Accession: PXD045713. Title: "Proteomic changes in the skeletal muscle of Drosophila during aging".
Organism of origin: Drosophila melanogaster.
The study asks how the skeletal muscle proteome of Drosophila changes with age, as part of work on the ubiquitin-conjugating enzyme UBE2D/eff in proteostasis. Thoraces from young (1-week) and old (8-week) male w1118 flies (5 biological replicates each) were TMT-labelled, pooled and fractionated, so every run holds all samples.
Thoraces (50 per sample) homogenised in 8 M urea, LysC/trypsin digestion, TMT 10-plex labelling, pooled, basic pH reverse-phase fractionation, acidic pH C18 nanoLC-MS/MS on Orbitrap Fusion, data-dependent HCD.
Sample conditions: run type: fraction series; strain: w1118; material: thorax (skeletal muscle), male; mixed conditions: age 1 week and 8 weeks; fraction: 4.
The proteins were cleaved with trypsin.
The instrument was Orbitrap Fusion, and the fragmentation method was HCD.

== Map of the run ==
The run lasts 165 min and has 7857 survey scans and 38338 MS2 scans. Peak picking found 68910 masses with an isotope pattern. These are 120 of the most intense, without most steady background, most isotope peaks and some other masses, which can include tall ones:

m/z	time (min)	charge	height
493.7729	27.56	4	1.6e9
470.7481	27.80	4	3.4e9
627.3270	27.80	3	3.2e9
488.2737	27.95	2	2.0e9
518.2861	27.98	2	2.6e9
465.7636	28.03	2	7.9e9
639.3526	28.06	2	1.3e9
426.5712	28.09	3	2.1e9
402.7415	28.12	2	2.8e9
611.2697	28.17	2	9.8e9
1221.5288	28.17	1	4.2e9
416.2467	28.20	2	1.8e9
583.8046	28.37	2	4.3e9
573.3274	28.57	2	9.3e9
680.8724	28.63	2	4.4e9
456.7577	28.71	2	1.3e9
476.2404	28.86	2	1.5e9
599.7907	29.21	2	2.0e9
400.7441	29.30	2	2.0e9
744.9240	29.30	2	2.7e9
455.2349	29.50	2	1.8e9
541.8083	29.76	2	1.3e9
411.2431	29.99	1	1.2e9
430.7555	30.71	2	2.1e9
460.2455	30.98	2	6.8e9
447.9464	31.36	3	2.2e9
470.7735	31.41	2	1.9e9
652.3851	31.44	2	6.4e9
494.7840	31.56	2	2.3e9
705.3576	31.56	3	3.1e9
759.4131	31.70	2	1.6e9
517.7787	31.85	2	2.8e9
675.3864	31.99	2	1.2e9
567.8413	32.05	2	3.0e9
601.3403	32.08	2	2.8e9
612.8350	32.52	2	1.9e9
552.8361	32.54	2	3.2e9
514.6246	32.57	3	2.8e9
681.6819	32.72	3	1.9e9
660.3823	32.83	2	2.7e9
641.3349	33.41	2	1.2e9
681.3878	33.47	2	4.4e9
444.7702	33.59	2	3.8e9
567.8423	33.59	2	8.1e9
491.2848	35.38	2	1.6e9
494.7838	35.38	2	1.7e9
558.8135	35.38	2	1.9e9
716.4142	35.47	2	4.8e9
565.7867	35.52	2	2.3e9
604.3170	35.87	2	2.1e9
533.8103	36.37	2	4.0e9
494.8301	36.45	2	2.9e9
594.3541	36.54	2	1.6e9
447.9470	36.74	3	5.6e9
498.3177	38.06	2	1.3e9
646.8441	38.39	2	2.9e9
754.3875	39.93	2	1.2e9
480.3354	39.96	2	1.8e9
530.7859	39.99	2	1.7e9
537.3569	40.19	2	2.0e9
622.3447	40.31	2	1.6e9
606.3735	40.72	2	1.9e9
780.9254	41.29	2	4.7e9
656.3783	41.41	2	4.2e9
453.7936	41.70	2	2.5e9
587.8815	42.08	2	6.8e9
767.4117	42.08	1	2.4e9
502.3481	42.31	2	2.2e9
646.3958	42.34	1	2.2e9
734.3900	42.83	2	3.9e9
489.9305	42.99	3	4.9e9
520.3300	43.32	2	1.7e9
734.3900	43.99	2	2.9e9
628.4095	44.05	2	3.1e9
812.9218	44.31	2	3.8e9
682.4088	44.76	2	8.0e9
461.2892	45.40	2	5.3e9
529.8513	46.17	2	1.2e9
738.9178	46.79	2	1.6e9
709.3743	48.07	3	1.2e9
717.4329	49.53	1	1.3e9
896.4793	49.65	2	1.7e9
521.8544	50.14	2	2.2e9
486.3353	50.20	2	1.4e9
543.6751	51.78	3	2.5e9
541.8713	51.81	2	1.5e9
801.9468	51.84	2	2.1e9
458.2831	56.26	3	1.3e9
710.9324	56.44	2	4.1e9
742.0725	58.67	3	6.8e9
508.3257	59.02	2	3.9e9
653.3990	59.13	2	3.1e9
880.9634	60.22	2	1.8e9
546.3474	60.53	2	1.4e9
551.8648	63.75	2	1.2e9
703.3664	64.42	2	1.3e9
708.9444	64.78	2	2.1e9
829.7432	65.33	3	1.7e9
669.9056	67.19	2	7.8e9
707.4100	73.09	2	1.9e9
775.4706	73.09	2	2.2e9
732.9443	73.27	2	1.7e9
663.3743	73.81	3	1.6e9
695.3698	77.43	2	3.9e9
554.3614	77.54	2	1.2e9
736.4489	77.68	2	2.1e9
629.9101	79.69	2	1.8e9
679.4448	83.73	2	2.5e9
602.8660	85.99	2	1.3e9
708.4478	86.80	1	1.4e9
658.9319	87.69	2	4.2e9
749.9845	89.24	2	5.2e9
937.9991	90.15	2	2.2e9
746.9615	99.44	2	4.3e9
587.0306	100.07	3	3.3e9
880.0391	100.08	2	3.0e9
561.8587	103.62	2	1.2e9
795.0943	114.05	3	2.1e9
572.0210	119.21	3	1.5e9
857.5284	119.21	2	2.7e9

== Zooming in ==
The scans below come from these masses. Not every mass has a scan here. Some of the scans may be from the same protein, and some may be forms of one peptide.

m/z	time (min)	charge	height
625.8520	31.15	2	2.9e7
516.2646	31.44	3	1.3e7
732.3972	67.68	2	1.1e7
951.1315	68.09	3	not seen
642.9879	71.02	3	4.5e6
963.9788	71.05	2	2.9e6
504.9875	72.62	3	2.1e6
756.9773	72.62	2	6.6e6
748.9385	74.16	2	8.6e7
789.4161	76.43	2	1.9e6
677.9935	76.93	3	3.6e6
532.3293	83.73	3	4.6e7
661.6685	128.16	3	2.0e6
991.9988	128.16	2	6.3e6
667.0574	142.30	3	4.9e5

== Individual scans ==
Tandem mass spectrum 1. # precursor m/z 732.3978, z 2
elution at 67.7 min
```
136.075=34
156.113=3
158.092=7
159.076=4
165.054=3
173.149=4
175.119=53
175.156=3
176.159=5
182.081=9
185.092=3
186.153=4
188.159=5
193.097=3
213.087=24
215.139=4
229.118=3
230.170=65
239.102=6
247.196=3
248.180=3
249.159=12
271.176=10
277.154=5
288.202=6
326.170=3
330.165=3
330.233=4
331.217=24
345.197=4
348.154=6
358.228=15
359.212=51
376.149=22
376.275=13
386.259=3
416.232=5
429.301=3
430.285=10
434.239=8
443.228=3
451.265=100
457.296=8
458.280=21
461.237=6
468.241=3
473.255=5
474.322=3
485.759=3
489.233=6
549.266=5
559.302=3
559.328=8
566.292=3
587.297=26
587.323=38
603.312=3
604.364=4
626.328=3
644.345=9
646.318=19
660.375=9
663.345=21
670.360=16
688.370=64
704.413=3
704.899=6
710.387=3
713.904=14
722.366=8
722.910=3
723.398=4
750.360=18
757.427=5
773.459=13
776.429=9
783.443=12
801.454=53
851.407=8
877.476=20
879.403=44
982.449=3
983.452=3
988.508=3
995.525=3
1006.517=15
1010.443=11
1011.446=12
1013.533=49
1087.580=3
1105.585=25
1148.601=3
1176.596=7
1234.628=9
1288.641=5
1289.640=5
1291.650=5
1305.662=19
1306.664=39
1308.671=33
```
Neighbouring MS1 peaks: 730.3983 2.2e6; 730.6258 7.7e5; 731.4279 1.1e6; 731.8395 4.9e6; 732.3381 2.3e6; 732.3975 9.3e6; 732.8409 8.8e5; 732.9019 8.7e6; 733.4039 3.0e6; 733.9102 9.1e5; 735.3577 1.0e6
Possible peptides:
1. [TMT6plex]-EVETLPDYIR [99%]
Explained peaks: {"y1": 175.12, "y2": 288.20, "y3": 451.27, "y4": 566.29, "y5": 663.35, "y6": 776.43, "y7": 877.48, "y8": 1006.52, "y9": 1105.59, "b1": 359.21, "b2": 458.28, "b3": 587.32, "b4": 688.37, "b5": 801.45, "b7": 1013.53, "b8": 1176.60, "y1-NH3": 158.09, "y2-NH3": 271.18, "y3-NH3": 434.24, "y4-NH3": 549.27, "y5-NH3": 646.32, "y8-H2O": 988.51, "y9-H2O": 1087.58, "b4-H2O": 670.36, "b5-H2O": 783.44, "b7-H2O": 995.53, "a1": 331.22, "a2": 430.29, "a3": 559.33, "a4": 660.38, "a5": 773.46, "a8": 1148.60, "parent-H2O^2": 723.40, "int(PD-CO)": 185.09, "int(PD)": 213.09, "int(TL)": 215.14, "int(VE)": 229.12, "int(YI-CO)": 249.16, "int(YI)": 277.15, "int(LPD)": 326.17, "int(VET)": 330.17, "int(PDY)": 376.15, "int(LPDY)": 489.23, "Imm-Y": 136.08, "whole tag": 230.17}

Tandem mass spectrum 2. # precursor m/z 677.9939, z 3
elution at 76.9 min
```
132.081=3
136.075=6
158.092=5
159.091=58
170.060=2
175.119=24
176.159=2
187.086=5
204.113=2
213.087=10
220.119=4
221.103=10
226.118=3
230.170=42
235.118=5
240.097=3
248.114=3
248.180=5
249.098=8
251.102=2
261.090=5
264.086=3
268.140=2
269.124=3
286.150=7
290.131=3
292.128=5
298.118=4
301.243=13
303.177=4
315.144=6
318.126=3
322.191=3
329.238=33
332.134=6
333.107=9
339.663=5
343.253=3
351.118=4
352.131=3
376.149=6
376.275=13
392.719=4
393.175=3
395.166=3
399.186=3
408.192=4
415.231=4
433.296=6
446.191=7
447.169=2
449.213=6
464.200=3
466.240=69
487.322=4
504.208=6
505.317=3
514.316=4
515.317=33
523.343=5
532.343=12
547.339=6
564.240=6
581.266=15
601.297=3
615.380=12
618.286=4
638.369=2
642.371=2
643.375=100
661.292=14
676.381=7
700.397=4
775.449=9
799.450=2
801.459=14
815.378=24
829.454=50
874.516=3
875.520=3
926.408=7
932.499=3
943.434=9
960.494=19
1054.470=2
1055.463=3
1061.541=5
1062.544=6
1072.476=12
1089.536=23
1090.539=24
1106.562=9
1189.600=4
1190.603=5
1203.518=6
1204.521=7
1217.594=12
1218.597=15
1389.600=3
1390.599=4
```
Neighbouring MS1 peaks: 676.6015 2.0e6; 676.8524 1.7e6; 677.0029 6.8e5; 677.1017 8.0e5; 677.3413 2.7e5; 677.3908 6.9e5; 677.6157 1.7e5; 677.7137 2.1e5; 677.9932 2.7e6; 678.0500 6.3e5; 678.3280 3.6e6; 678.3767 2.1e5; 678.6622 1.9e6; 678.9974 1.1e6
Possible peptides:
1. [TMT6plex]-VWQWMEQHPDYQR [99%]
Explained peaks: {"y1": 175.12, "y2": 303.18, "y3": 466.24, "y4": 581.27, "y5^2": 339.66, "y6": 815.38, "y6^2": 408.19, "y7": 943.43, "y8": 1072.48, "y9": 1203.52, "y10": 1389.60, "b1": 329.24, "b2": 515.32, "b3": 643.38, "b4": 829.45, "b5": 960.49, "b6": 1089.54, "b7": 1217.59, "y1-NH3": 158.09, "y2-NH3": 286.15, "y3-NH3": 449.21, "y4-NH3": 564.24, "y5-NH3": 661.29, "y6-H2O^2": 399.19, "y7-NH3": 926.41, "y8-H2O": 1054.47, "a1": 301.24, "a2": 487.32, "a3": 615.38, "a4": 801.46, "a5": 932.50, "a6": 1061.54, "a7": 1189.60, "int(PD)": 213.09, "int(HP)": 235.12, "int(ME)": 261.09, "int(WM-CO)": 290.13, "int(YQ)": 292.13, "int(WQ)": 315.14, "int(WM)": 318.13, "int(PDY)": 376.15, "int(EQH)": 395.17, "int(WME)": 447.17, "int(PDYQ)": 504.21, "Imm-Y": 136.08, "Imm-W": 159.09, "whole tag": 230.17, "a6+i": 1062.54, "b6+i": 1090.54, "a7+i": 1190.60, "y9+i": 1204.52, "b7+i": 1218.60, "y10+i": 1390.60}

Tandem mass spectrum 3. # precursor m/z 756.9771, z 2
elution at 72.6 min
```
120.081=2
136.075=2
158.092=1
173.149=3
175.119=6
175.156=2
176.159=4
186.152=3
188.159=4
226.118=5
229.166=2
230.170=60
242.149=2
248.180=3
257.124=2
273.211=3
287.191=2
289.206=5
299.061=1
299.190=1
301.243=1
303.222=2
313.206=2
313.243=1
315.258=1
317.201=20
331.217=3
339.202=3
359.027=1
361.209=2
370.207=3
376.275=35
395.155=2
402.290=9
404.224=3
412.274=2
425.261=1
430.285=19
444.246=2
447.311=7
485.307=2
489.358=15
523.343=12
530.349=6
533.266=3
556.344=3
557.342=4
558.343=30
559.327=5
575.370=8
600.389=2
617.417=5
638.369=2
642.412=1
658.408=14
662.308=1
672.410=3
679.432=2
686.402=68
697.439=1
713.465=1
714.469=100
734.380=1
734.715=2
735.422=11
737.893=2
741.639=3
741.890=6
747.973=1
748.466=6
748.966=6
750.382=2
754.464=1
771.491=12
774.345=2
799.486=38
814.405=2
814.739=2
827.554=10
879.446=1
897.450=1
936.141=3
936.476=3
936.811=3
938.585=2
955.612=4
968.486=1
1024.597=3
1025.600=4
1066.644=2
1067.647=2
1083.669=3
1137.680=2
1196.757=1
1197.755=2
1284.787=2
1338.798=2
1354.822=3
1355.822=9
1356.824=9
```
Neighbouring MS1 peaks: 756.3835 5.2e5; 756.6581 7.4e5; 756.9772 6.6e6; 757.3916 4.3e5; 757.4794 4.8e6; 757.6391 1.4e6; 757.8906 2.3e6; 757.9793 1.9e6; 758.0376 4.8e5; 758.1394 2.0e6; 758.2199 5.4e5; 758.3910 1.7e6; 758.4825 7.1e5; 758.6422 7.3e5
Possible peptides:
1. [TMT6plex]-SLQQIPQLK[TMT6plex] [99%]
Explained peaks: {"y1": 376.28, "y2": 489.36, "y3": 617.42, "y4": 714.47, "y5": 827.55, "y6": 955.61, "y7": 1083.67, "y8": 1196.76, "b1": 317.20, "b2": 430.29, "b3": 558.34, "b4": 686.40, "b5": 799.49, "b7": 1024.60, "b8": 1137.68, "y3-NH3": 600.39, "y4-NH3": 697.44, "y6-NH3": 938.59, "y7-NH3": 1066.64, "b2-H2O": 412.27, "a1": 289.21, "a2": 402.29, "a3": 530.35, "a4": 658.41, "a5": 771.49, "parent-H2O^2": 747.97, "parent-NH3^2": 748.47, "int(PQ)": 226.12, "int(LQ)": 242.15, "int(QQ)": 257.12, "int(QIP)": 339.20, "int(LQQ)": 370.21, "whole tag": 230.17, "parent-NH3^2+i": 748.97, "b7+i": 1025.60, "y7-NH3+i": 1067.65, "y8+i": 1197.76}

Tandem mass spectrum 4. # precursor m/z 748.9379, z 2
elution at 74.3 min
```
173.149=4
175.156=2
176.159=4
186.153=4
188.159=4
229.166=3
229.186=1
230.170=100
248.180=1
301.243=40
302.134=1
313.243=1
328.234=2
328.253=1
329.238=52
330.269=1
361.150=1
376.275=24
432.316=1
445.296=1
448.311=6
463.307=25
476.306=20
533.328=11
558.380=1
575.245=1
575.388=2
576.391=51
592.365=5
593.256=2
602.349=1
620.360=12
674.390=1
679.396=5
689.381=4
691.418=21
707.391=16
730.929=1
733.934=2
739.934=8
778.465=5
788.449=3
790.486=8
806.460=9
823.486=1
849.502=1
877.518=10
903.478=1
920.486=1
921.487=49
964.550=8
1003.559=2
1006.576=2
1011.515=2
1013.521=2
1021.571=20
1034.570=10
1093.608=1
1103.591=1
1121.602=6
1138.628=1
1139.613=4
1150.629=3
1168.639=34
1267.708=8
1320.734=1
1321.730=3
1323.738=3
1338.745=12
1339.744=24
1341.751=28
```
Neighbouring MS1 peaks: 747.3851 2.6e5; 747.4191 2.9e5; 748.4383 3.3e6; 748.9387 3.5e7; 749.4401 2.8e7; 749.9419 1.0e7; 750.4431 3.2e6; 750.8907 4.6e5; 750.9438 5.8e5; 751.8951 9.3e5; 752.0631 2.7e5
Possible peptides:
1. [TMT6plex]-VFGSSVDLSK[TMT6plex] [99%]
Explained peaks: {"y1": 376.28, "y2": 463.31, "y3": 576.39, "y4": 691.42, "y5": 790.49, "y6": 877.52, "y7": 964.55, "y8": 1021.57, "y9": 1168.64, "b1": 329.24, "b2": 476.31, "b3": 533.33, "b4": 620.36, "b5": 707.39, "b6": 806.46, "b7": 921.49, "b8": 1034.57, "b9": 1121.60, "y2-H2O": 445.30, "y3-H2O": 558.38, "y4-NH3": 674.39, "y8-H2O": 1003.56, "y9-H2O": 1150.63, "b4-H2O": 602.35, "b5-H2O": 689.38, "b6-H2O": 788.45, "b7-H2O": 903.48, "b9-H2O": 1103.59, "a1": 301.24, "a2": 448.31, "a4": 592.37, "a5": 679.40, "a6": 778.47, "a8": 1006.58, "a9": 1093.61, "parent-H2O^2": 739.93, "int(SVD)": 302.13, "whole tag": 230.17}

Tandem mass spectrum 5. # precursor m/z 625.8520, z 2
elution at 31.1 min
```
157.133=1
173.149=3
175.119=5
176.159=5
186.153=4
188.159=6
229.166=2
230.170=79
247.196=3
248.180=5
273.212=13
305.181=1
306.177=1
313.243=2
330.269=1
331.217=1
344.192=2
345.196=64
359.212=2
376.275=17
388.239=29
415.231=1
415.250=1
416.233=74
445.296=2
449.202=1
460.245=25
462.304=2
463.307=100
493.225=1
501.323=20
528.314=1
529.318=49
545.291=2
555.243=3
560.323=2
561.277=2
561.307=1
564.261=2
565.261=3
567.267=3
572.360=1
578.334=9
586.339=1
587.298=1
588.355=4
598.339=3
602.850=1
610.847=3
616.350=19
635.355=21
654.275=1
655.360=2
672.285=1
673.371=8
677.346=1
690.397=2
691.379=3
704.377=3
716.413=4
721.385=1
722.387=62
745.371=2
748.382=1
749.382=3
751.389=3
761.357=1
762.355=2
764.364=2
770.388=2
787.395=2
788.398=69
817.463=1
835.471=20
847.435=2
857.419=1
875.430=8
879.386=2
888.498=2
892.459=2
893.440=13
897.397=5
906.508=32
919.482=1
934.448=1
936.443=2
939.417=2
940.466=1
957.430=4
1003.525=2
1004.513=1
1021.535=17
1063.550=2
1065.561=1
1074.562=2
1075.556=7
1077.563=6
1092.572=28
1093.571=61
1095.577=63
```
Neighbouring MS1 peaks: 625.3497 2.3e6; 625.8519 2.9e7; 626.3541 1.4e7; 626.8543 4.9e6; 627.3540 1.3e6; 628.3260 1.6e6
Possible peptides:
1. [TMT6plex]-DAISGDSK[TMT6plex] [80%]
2. [TMT6plex]-DALSGDSK[TMT6plex] [20%]
Explained peaks under the best match: {"y1": 376.28, "y2": 463.31, "y3": 578.33, "y4": 635.36, "y5": 722.39, "y6": 835.47, "y7": 906.51, "b1": 345.20, "b2": 416.23, "b3": 529.32, "b4": 616.35, "b5": 673.37, "b6": 788.40, "b7": 875.43, "y2-H2O": 445.30, "y3-H2O": 560.32, "y3-NH3": 561.31, "y5-H2O": 704.38, "y6-H2O": 817.46, "y7-H2O": 888.50, "b4-H2O": 598.34, "b5-H2O": 655.36, "b6-H2O": 770.39, "b7-H2O": 857.42, "a2": 388.24, "a3": 501.32, "a4": 588.36, "a7": 847.44, "whole tag": 230.17}

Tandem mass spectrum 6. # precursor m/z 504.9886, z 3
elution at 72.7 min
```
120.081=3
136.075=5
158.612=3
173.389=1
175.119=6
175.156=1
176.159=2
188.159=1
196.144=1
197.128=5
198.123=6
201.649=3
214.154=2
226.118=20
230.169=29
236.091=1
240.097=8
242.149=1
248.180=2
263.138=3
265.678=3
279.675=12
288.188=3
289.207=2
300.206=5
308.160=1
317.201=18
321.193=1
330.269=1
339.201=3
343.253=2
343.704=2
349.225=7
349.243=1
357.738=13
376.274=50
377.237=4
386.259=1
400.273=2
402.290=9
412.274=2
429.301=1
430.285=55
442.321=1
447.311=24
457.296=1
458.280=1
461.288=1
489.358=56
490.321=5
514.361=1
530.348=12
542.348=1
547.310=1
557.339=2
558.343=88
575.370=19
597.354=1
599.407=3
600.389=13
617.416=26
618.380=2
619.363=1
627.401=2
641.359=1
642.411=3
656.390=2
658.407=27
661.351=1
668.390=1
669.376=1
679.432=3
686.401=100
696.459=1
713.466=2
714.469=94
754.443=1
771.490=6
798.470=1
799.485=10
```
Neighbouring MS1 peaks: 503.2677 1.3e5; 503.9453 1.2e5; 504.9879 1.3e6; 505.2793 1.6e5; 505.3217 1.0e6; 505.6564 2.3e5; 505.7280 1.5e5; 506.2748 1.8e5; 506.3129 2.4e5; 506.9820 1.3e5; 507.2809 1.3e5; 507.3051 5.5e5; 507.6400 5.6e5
Same neutral mass as scan 3, in a different charge state and at about the same time. Shared peaks include scan 3's b2, b3, b4, b5, y1, y2, y3 and y4.
Possible peptides:
1. [TMT6plex]-SLQQIPQLK[TMT6plex] [99%]
Explained peaks: {"y1": 376.27, "y2": 489.36, "y3": 617.42, "y4": 714.47, "y4^2": 357.74, "b1": 317.20, "b2": 430.29, "b3": 558.34, "b4": 686.40, "b5": 799.49, "y3-H2O": 599.41, "y3-NH3": 600.39, "y4-H2O": 696.46, "y4-NH3^2": 349.23, "b2-H2O": 412.27, "b4-H2O": 668.39, "b4-NH3": 669.38, "a1": 289.21, "a2": 402.29, "a3": 530.35, "a4": 658.41, "a5": 771.49, "int(PQ-CO)": 198.12, "int(LQ-CO)": 214.15, "int(PQ)": 226.12, "int(LQ)": 242.15, "int(QIP)": 339.20, "whole tag": 230.17}

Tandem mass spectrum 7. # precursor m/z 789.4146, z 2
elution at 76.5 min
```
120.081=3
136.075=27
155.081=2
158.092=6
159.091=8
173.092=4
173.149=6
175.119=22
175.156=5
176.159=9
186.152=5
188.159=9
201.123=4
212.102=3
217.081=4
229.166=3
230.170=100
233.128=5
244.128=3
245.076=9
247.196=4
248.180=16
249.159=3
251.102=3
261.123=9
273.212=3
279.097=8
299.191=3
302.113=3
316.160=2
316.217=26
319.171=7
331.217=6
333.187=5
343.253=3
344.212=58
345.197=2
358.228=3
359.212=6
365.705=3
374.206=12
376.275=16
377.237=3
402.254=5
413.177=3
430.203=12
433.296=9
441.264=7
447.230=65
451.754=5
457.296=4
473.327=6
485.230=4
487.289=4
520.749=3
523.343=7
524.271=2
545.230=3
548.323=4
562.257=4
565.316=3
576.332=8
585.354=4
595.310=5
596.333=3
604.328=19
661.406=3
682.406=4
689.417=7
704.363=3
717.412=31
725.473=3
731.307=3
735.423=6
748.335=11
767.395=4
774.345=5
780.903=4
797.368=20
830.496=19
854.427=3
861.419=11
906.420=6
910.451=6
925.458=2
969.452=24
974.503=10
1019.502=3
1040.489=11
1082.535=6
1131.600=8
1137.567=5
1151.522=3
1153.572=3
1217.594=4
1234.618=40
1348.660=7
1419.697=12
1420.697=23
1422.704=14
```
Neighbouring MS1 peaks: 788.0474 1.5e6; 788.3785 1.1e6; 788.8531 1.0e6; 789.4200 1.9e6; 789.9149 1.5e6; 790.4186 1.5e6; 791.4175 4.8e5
Possible peptides:
1. [TMT6plex]-NPYLIWDNGTR [99%]
Explained peaks: {"y1": 175.12, "y3": 333.19, "y4": 447.23, "y5": 562.26, "y6": 748.34, "y7": 861.42, "y8": 974.50, "y9": 1137.57, "y10": 1234.62, "b1": 344.21, "b2": 441.26, "b3": 604.33, "b4": 717.41, "b5": 830.50, "b7": 1131.60, "y1-NH3": 158.09, "y3-NH3": 316.16, "y4-NH3": 430.20, "y5-NH3": 545.23, "y6-NH3": 731.31, "y10-NH3": 1217.59, "a1": 316.22, "a3": 576.33, "a4": 689.42, "parent-NH3^2": 780.90, "int(PY-CO)": 233.13, "int(PY)": 261.12, "int(WD)": 302.11, "int(PYL)": 374.21, "int(PYLI)": 487.29, "Imm-Y": 136.08, "Imm-W": 159.09, "whole tag": 230.17}

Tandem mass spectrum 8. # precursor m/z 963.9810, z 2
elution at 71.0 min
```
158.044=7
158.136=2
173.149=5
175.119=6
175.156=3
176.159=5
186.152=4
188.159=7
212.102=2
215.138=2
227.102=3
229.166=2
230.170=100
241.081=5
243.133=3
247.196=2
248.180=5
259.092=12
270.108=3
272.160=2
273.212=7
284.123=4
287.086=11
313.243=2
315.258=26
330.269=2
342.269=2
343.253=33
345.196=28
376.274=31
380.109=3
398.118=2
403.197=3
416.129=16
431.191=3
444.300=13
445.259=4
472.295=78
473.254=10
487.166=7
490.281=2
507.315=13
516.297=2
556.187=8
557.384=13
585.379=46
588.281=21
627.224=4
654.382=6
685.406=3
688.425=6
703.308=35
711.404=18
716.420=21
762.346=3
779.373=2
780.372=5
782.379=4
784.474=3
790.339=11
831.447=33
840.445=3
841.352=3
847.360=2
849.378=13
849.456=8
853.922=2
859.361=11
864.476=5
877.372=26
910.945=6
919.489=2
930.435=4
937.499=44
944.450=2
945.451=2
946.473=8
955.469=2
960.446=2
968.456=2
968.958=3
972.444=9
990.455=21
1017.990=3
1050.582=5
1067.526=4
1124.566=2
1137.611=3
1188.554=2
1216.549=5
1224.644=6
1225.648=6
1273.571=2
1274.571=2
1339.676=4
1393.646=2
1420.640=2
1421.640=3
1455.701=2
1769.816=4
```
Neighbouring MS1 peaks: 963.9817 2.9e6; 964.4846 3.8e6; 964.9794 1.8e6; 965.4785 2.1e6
Possible peptides:
1. [TMT6plex]-DQDDSSLPEGFMK[TMT6plex] [99%]
Explained peaks: {"y1": 376.27, "y2": 507.32, "y3": 654.38, "y4": 711.40, "y5": 840.45, "y6": 937.50, "y7": 1050.58, "y8": 1137.61, "y9": 1224.64, "y10": 1339.68, "b1": 345.20, "b2": 473.25, "b3": 588.28, "b4": 703.31, "b5": 790.34, "b6": 877.37, "b7": 990.46, "b9": 1216.55, "b10": 1273.57, "b11": 1420.64, "y6-H2O": 919.49, "b6-H2O": 859.36, "b7-H2O": 972.44, "a2": 445.26, "a5": 762.35, "a6": 849.38, "a9": 1188.55, "parent-NH3^2": 955.47, "int(PEG)": 284.12, "int(PEGF)": 431.19, "whole tag": 230.17, "y9+i": 1225.65, "b10+i": 1274.57, "b11+i": 1421.64}

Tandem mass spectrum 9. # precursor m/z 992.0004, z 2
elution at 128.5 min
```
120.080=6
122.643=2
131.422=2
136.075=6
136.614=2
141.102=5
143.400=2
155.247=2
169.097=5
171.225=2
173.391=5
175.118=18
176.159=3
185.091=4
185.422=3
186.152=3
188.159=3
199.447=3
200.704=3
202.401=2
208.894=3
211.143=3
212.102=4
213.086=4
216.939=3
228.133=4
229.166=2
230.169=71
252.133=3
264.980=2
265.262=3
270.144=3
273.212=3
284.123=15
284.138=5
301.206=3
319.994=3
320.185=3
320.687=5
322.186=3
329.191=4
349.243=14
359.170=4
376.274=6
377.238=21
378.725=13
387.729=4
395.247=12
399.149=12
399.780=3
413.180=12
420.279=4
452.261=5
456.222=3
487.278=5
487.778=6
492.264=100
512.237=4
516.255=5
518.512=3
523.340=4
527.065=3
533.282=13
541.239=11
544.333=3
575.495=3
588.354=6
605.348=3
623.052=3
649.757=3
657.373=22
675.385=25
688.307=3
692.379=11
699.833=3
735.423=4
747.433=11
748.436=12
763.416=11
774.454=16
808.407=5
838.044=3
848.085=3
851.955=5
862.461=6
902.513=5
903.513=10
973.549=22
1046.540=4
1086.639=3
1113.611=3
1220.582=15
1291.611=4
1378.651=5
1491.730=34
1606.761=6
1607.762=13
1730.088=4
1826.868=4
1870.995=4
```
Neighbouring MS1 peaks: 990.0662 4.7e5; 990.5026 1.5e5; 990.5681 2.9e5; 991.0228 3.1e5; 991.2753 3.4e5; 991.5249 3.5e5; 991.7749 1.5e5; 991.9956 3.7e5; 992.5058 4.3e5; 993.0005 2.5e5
Possible peptides:
1. [TMT6plex]-FDLSAPWEQFPNFR [99%]
Explained peaks: {"y1": 175.12, "y2": 322.19, "y4": 533.28, "y6": 808.41, "y9": 1220.58, "y10": 1291.61, "y11": 1378.65, "y12": 1491.73, "y13": 1606.76, "b1": 377.24, "b2": 492.26, "b3": 605.35, "b4": 692.38, "b5": 763.42, "b7": 1046.54, "y4-NH3": 516.26, "a1": 349.24, "a5": 735.42, "int(FPN)": 359.17, "int(PWE)": 413.18, "int(PWEQ)": 541.24, "int(PWEQF)": 688.31, "Imm-F": 120.08, "whole tag": 230.17}

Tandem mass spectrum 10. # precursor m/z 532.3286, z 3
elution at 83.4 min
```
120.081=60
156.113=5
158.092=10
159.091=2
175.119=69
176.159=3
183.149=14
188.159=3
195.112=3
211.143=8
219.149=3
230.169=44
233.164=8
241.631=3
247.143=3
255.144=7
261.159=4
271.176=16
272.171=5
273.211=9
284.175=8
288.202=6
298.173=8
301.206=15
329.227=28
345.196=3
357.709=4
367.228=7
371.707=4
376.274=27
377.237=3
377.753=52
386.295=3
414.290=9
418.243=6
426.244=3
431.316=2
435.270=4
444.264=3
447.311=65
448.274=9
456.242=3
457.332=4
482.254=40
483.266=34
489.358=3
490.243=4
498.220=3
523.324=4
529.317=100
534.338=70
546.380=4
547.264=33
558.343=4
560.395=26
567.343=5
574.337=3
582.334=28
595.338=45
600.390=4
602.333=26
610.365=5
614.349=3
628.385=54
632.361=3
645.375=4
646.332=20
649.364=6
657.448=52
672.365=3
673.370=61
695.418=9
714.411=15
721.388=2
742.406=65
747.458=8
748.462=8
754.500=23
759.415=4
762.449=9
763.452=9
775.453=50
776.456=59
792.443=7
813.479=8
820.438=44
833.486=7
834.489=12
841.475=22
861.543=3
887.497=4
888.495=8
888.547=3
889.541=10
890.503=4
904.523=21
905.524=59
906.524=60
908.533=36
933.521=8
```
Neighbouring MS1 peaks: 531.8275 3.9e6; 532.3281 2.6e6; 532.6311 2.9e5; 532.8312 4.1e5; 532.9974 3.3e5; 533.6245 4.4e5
Possible peptides:
1. [TMT6plex]-HDLFVPPIAK[TMT6plex] [99%]
Explained peaks: {"y1": 376.27, "y2": 447.31, "y3": 560.40, "y4": 657.45, "y4^2": 329.23, "y5": 754.50, "y5^2": 377.75, "b1": 367.23, "b2": 482.25, "b2^2": 241.63, "b3": 595.34, "b3^2": 298.17, "b4": 742.41, "b4^2": 371.71, "b5": 841.48, "a3": 567.34, "a4": 714.41, "a5": 813.48, "Imm-F": 120.08, "whole tag": 230.17}
Looks chimeric with: [TMT6plex]-ALDVFIR (2+, m/z 531.83): y1 175.12, y2 288.20, b2 414.29, y3 435.27, b3 529.32, y4 534.34, b4 628.39, y5 649.36, y6 762.45, b5 775.45

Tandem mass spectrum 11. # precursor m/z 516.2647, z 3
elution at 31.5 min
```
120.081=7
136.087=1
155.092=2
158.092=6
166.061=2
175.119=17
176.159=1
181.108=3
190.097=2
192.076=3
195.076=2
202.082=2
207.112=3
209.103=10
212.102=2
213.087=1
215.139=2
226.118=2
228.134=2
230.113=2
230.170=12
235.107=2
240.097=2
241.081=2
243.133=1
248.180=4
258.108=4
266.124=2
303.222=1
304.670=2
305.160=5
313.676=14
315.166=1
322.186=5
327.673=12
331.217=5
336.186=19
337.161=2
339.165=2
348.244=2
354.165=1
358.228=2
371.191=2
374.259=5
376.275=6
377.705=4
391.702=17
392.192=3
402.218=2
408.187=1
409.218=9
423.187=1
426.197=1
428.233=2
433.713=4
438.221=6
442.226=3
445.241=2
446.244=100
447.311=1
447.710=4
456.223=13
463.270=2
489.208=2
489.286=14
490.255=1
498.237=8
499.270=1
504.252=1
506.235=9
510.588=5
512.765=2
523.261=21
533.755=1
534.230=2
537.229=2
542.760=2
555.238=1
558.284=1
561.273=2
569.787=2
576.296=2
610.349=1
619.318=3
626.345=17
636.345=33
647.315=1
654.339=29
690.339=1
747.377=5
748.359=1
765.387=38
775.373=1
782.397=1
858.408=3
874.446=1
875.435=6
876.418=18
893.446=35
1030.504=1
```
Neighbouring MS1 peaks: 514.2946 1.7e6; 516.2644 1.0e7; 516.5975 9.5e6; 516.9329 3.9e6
Possible peptides:
1. [TMT6plex]-TDAHQELNSFR [99%]
Explained peaks: {"y1": 175.12, "y2": 322.19, "y3": 409.22, "y4": 523.26, "y5": 636.35, "y6": 765.39, "y7": 893.45, "y8": 1030.50, "b1": 331.22, "b2": 446.24, "b4": 654.34, "b4^2": 327.67, "b5": 782.40, "b5^2": 391.70, "b6^2": 456.22, "b7^2": 512.77, "b8^2": 569.79, "y1-NH3": 158.09, "y2-NH3": 305.16, "y3-NH3": 392.19, "y4-NH3": 506.24, "y5-NH3": 619.32, "y6-H2O": 747.38, "y6-NH3": 748.36, "y7-H2O": 875.44, "y7-NH3": 876.42, "y7-H2O^2": 438.22, "y9-NH3^2": 542.76, "b2-H2O": 428.23, "b3-H2O": 499.27, "b6-NH3^2": 447.71, "b7-NH3^2": 504.25, "b8-NH3^2": 561.27, "a1": 303.22, "a3": 489.29, "a4": 626.35, "parent-NH3^3": 510.59, "int(AH-CO)": 181.11, "int(NS)": 202.08, "int(SF-CO)": 207.11, "int(AH)": 209.10, "int(EL-CO)": 215.14, "int(LN)": 228.13, "int(QE-CO)": 230.11, "int(SF)": 235.11, "int(QE-H2O)": 240.10, "int(EL)": 243.13, "int(QE)": 258.11, "int(HQ)": 266.12, "int(LNS)": 315.17, "int(AHQ)": 337.16, "int(QEL)": 371.19, "Imm-F": 120.08, "whole tag": 230.17}

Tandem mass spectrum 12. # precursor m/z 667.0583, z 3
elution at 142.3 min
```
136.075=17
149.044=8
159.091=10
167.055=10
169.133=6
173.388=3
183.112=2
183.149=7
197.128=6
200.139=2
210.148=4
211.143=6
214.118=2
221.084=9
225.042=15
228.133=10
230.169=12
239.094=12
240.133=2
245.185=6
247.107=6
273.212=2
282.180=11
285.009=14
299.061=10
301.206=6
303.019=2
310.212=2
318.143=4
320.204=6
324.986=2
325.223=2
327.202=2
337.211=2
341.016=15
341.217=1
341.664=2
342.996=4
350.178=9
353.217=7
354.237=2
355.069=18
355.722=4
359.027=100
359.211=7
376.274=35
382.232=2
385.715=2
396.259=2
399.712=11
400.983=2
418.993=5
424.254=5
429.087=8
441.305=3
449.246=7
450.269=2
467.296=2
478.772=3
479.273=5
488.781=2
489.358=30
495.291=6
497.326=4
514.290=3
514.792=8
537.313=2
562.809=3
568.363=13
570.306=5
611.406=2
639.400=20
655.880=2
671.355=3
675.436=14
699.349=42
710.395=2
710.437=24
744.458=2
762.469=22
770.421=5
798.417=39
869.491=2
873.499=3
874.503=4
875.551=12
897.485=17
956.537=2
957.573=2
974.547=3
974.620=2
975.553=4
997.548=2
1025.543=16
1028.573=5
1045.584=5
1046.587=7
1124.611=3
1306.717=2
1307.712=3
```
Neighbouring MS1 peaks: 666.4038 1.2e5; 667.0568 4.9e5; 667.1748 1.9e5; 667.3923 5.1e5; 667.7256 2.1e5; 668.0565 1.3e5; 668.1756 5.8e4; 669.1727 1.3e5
Possible peptides:
1. [TMT6plex]-EPNEVVQVLSWLK[TMT6plex] [99%]
Explained peaks: {"y1": 376.27, "y2": 489.36, "y2^2": 245.19, "y3": 675.44, "y4": 762.47, "y5": 875.55, "y6": 974.62, "b1": 359.21, "b3": 570.31, "b4": 699.35, "b5": 798.42, "b6": 897.49, "b7": 1025.54, "b8": 1124.61, "y4-H2O": 744.46, "b10-H2O": 1306.72, "a4": 671.36, "a5": 770.42, "a6": 869.49, "a7": 997.55, "int(VVQ)": 327.20, "int(QVL)": 341.22, "Imm-W": 159.09, "whole tag": 230.17, "b10-H2O+i": 1307.71}

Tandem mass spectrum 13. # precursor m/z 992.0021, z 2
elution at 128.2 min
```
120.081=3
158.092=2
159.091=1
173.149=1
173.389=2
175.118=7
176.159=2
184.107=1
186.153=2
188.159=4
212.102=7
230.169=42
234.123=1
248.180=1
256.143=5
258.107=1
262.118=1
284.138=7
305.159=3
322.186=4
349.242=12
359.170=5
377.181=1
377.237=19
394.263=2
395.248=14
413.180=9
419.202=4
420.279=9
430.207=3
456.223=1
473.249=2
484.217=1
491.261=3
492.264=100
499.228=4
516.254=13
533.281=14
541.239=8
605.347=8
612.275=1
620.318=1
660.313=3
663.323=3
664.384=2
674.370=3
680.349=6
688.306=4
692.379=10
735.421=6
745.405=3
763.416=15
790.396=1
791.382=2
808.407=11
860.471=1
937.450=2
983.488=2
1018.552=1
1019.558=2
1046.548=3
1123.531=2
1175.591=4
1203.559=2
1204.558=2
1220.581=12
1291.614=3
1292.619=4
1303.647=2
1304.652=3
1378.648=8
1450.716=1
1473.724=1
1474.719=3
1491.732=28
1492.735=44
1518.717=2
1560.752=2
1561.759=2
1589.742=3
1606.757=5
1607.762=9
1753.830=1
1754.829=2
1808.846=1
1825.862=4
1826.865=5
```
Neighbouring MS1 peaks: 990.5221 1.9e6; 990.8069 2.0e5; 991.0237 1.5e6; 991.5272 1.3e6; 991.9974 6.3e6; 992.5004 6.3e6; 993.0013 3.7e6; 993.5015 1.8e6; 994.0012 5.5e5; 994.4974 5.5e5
The same precursor as scan 9 and at about the same time. Shared peaks include that scan's y2, y4, y6, y9, y10, y11, y12 and y13.
Possible peptides:
1. [TMT6plex]-FDLSAPWEQFPNFR [99%]
Explained peaks: {"y1": 175.12, "y2": 322.19, "y4": 533.28, "y5": 680.35, "y6": 808.41, "y7": 937.45, "y8": 1123.53, "y9": 1220.58, "y10": 1291.61, "y11": 1378.65, "y12": 1491.73, "y13": 1606.76, "b1": 377.24, "b2": 492.26, "b3": 605.35, "b4": 692.38, "b5": 763.42, "b6": 860.47, "b7": 1046.55, "b8": 1175.59, "b9": 1303.65, "b10": 1450.72, "y1-NH3": 158.09, "y2-NH3": 305.16, "y3-NH3": 419.20, "y4-NH3": 516.25, "y5-NH3": 663.32, "y6-NH3": 791.38, "y9-NH3": 1203.56, "y12-H2O": 1473.72, "y12-NH3": 1474.72, "y13-NH3": 1589.74, "b4-H2O": 674.37, "b5-H2O": 745.41, "a1": 349.24, "a4": 664.38, "a5": 735.42, "a7": 1018.55, "parent-NH3^2": 983.49, "int(PN-CO)": 184.11, "int(PN)": 212.10, "int(NF-CO)": 234.12, "int(PW-CO)": 256.14, "int(EQ)": 258.11, "int(NF)": 262.12, "int(PW)": 284.14, "int(FPN)": 359.17, "int(PWE)": 413.18, "int(APWE)": 484.22, "int(PWEQ)": 541.24, "int(PWEQF)": 688.31, "Imm-F": 120.08, "Imm-W": 159.09, "whole tag": 230.17, "a7+i": 1019.56, "y9-NH3+i": 1204.56, "y10+i": 1292.62, "b9+i": 1304.65, "y12+i": 1492.74, "y13+i": 1607.76}

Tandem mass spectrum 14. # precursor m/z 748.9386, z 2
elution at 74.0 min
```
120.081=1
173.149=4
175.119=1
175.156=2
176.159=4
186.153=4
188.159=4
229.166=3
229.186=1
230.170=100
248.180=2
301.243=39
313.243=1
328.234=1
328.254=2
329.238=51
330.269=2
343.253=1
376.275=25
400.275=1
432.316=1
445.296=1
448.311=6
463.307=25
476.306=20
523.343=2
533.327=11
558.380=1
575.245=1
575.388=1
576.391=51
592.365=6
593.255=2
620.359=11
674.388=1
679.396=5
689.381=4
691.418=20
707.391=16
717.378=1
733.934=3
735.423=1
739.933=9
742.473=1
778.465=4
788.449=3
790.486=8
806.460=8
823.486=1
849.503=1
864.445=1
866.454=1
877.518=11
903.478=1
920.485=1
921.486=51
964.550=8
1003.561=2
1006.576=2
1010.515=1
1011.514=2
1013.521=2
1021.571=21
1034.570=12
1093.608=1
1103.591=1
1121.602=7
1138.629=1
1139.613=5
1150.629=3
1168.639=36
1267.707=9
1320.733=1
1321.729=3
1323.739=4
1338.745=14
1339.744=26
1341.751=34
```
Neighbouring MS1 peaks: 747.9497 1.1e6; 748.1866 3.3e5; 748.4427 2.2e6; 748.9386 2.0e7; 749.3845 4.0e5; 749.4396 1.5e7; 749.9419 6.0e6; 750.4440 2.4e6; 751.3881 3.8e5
Same precursor as scan 4 and at about the same time. Recurring here: that scan's y2, y3, y4, y5, y6, y7, y8 and y9.
Possible peptides:
1. [TMT6plex]-VFGSSVDLSK[TMT6plex] [99%]
Explained peaks: {"y1": 376.28, "y2": 463.31, "y3": 576.39, "y4": 691.42, "y5": 790.49, "y6": 877.52, "y7": 964.55, "y8": 1021.57, "y9": 1168.64, "b1": 329.24, "b2": 476.31, "b3": 533.33, "b4": 620.36, "b5": 707.39, "b6": 806.46, "b7": 921.49, "b8": 1034.57, "b9": 1121.60, "y2-H2O": 445.30, "y3-H2O": 558.38, "y4-NH3": 674.39, "y8-H2O": 1003.56, "y9-H2O": 1150.63, "b5-H2O": 689.38, "b6-H2O": 788.45, "b7-H2O": 903.48, "b9-H2O": 1103.59, "a1": 301.24, "a2": 448.31, "a4": 592.37, "a5": 679.40, "a6": 778.47, "a8": 1006.58, "a9": 1093.61, "parent-H2O^2": 739.93, "Imm-F": 120.08, "whole tag": 230.17}

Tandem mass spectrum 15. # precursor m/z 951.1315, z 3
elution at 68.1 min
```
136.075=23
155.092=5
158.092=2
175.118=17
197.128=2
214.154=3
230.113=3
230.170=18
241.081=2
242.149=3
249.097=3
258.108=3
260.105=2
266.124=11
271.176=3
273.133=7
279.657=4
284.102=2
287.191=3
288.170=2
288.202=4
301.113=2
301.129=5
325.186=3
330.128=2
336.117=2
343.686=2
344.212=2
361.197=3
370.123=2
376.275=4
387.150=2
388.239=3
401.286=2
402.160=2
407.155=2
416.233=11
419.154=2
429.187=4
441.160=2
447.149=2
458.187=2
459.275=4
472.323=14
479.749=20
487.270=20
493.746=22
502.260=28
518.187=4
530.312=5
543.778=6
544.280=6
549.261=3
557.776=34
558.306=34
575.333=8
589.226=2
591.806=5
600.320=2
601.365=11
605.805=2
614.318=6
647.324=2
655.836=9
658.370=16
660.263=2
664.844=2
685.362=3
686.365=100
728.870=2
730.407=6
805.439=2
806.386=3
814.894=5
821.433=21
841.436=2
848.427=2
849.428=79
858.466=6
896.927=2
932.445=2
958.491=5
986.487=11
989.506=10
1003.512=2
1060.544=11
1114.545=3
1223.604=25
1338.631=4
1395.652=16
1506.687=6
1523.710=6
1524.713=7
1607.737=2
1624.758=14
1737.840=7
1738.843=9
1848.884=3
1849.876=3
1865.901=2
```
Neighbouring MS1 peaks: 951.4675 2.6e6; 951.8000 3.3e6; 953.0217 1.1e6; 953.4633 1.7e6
Possible peptides:
1. [TMT6plex]-GEAAQYHQLTQGDYAMQEEAILR [99%]
Explained peaks: {"y1": 175.12, "y2": 288.20, "y3": 401.29, "y4": 472.32, "y5": 601.37, "y6": 730.41, "y7": 858.47, "y8": 989.51, "y9": 1060.54, "y10": 1223.60, "y11": 1338.63, "y12": 1395.65, "y13": 1523.71, "y14": 1624.76, "y15": 1737.84, "y16": 1865.90, "b1": 287.19, "b2": 416.23, "b3": 487.27, "b4": 558.31, "b5": 686.37, "b6": 849.43, "b7": 986.49, "b7^2": 493.75, "b8": 1114.55, "b8^2": 557.78, "b9^2": 614.32, "b10^2": 664.84, "b11^2": 728.87, "b13^2": 814.89, "y1-NH3": 158.09, "y2-NH3": 271.18, "y7-NH3": 841.44, "y13-NH3": 1506.69, "y14-NH3": 1607.74, "y16-NH3": 1848.88, "b8-NH3^2": 549.26, "b9-NH3^2": 605.81, "b10-H2O^2": 655.84, "b13-NH3^2": 806.39, "a2": 388.24, "a3": 459.28, "a4": 530.31, "a5": 658.37, "a6": 821.43, "a7": 958.49, "int(QL-CO)": 214.15, "int(TQ)": 230.11, "int(QL)": 242.15, "int(QE)": 258.11, "int(MQ)": 260.11, "int(HQ)": 266.12, "int(YH-CO)": 273.13, "int(QGD)": 301.11, "int(YH)": 301.13, "int(EEA)": 330.13, "int(GDY)": 336.12, "int(QEE)": 387.15, "int(TQGD)": 402.16, "int(GDYA)": 407.16, "int(QYH)": 429.19, "int(QEEA)": 458.19, "int(MQEE)": 518.19, "Imm-Y": 136.08, "whole tag": 230.17, "y13+i": 1524.71, "y15+i": 1738.84, "y16-NH3+i": 1849.88}

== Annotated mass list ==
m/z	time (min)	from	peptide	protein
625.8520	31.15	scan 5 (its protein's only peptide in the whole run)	[TMT6plex]-DAISGDSK[TMT6plex] (I or L uncertain)	Ccp84Ag (rests on one peptide)
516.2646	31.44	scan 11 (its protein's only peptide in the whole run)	[TMT6plex]-TDAHQELNSFR	Phospholipid-transporting ATPase (Q9VK06) (rests on one peptide)
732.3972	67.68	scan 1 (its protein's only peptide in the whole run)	[TMT6plex]-EVETLPDYIR	flap (rests on one peptide)
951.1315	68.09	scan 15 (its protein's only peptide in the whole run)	[TMT6plex]-GEAAQYHQLTQGDYAMQEEAILR	RH09039p (Q7JRB2) (rests on one peptide)
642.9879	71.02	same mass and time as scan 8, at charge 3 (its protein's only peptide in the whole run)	[TMT6plex]-DQDDSSLPEGFMK[TMT6plex]	Pkcdelta (rests on one peptide)
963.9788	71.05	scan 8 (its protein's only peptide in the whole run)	[TMT6plex]-DQDDSSLPEGFMK[TMT6plex]	Pkcdelta (rests on one peptide)
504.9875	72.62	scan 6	[TMT6plex]-SLQQIPQLK[TMT6plex]	Rme-8
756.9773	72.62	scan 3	[TMT6plex]-SLQQIPQLK[TMT6plex]	Rme-8
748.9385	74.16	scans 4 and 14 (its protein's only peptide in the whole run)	[TMT6plex]-VFGSSVDLSK[TMT6plex]	spidey (rests on one peptide)
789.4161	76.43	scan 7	[TMT6plex]-NPYLIWDNGTR	Rme-8
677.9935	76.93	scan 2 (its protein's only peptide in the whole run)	[TMT6plex]-VWQWMEQHPDYQR	Acox3 (rests on one peptide)
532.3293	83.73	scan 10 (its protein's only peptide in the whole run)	[TMT6plex]-HDLFVPPIAK[TMT6plex]	CG32669 (rests on one peptide)
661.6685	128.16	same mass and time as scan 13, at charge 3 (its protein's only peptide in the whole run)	[TMT6plex]-FDLSAPWEQFPNFR	ND-30 (rests on one peptide)
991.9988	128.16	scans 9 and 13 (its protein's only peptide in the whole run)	[TMT6plex]-FDLSAPWEQFPNFR	ND-30 (rests on one peptide)
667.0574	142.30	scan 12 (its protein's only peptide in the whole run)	[TMT6plex]-EPNEVVQVLSWLK[TMT6plex]	Zw10 (rests on one peptide)

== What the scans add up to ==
- Scans 3, 6 and 7: 2 peptides of Receptor mediated endocytosis 8, isoform A (Rme-8, A1Z7S0). These scans cover residues 1019-1027 and 1731-1741 of its 2408 residues.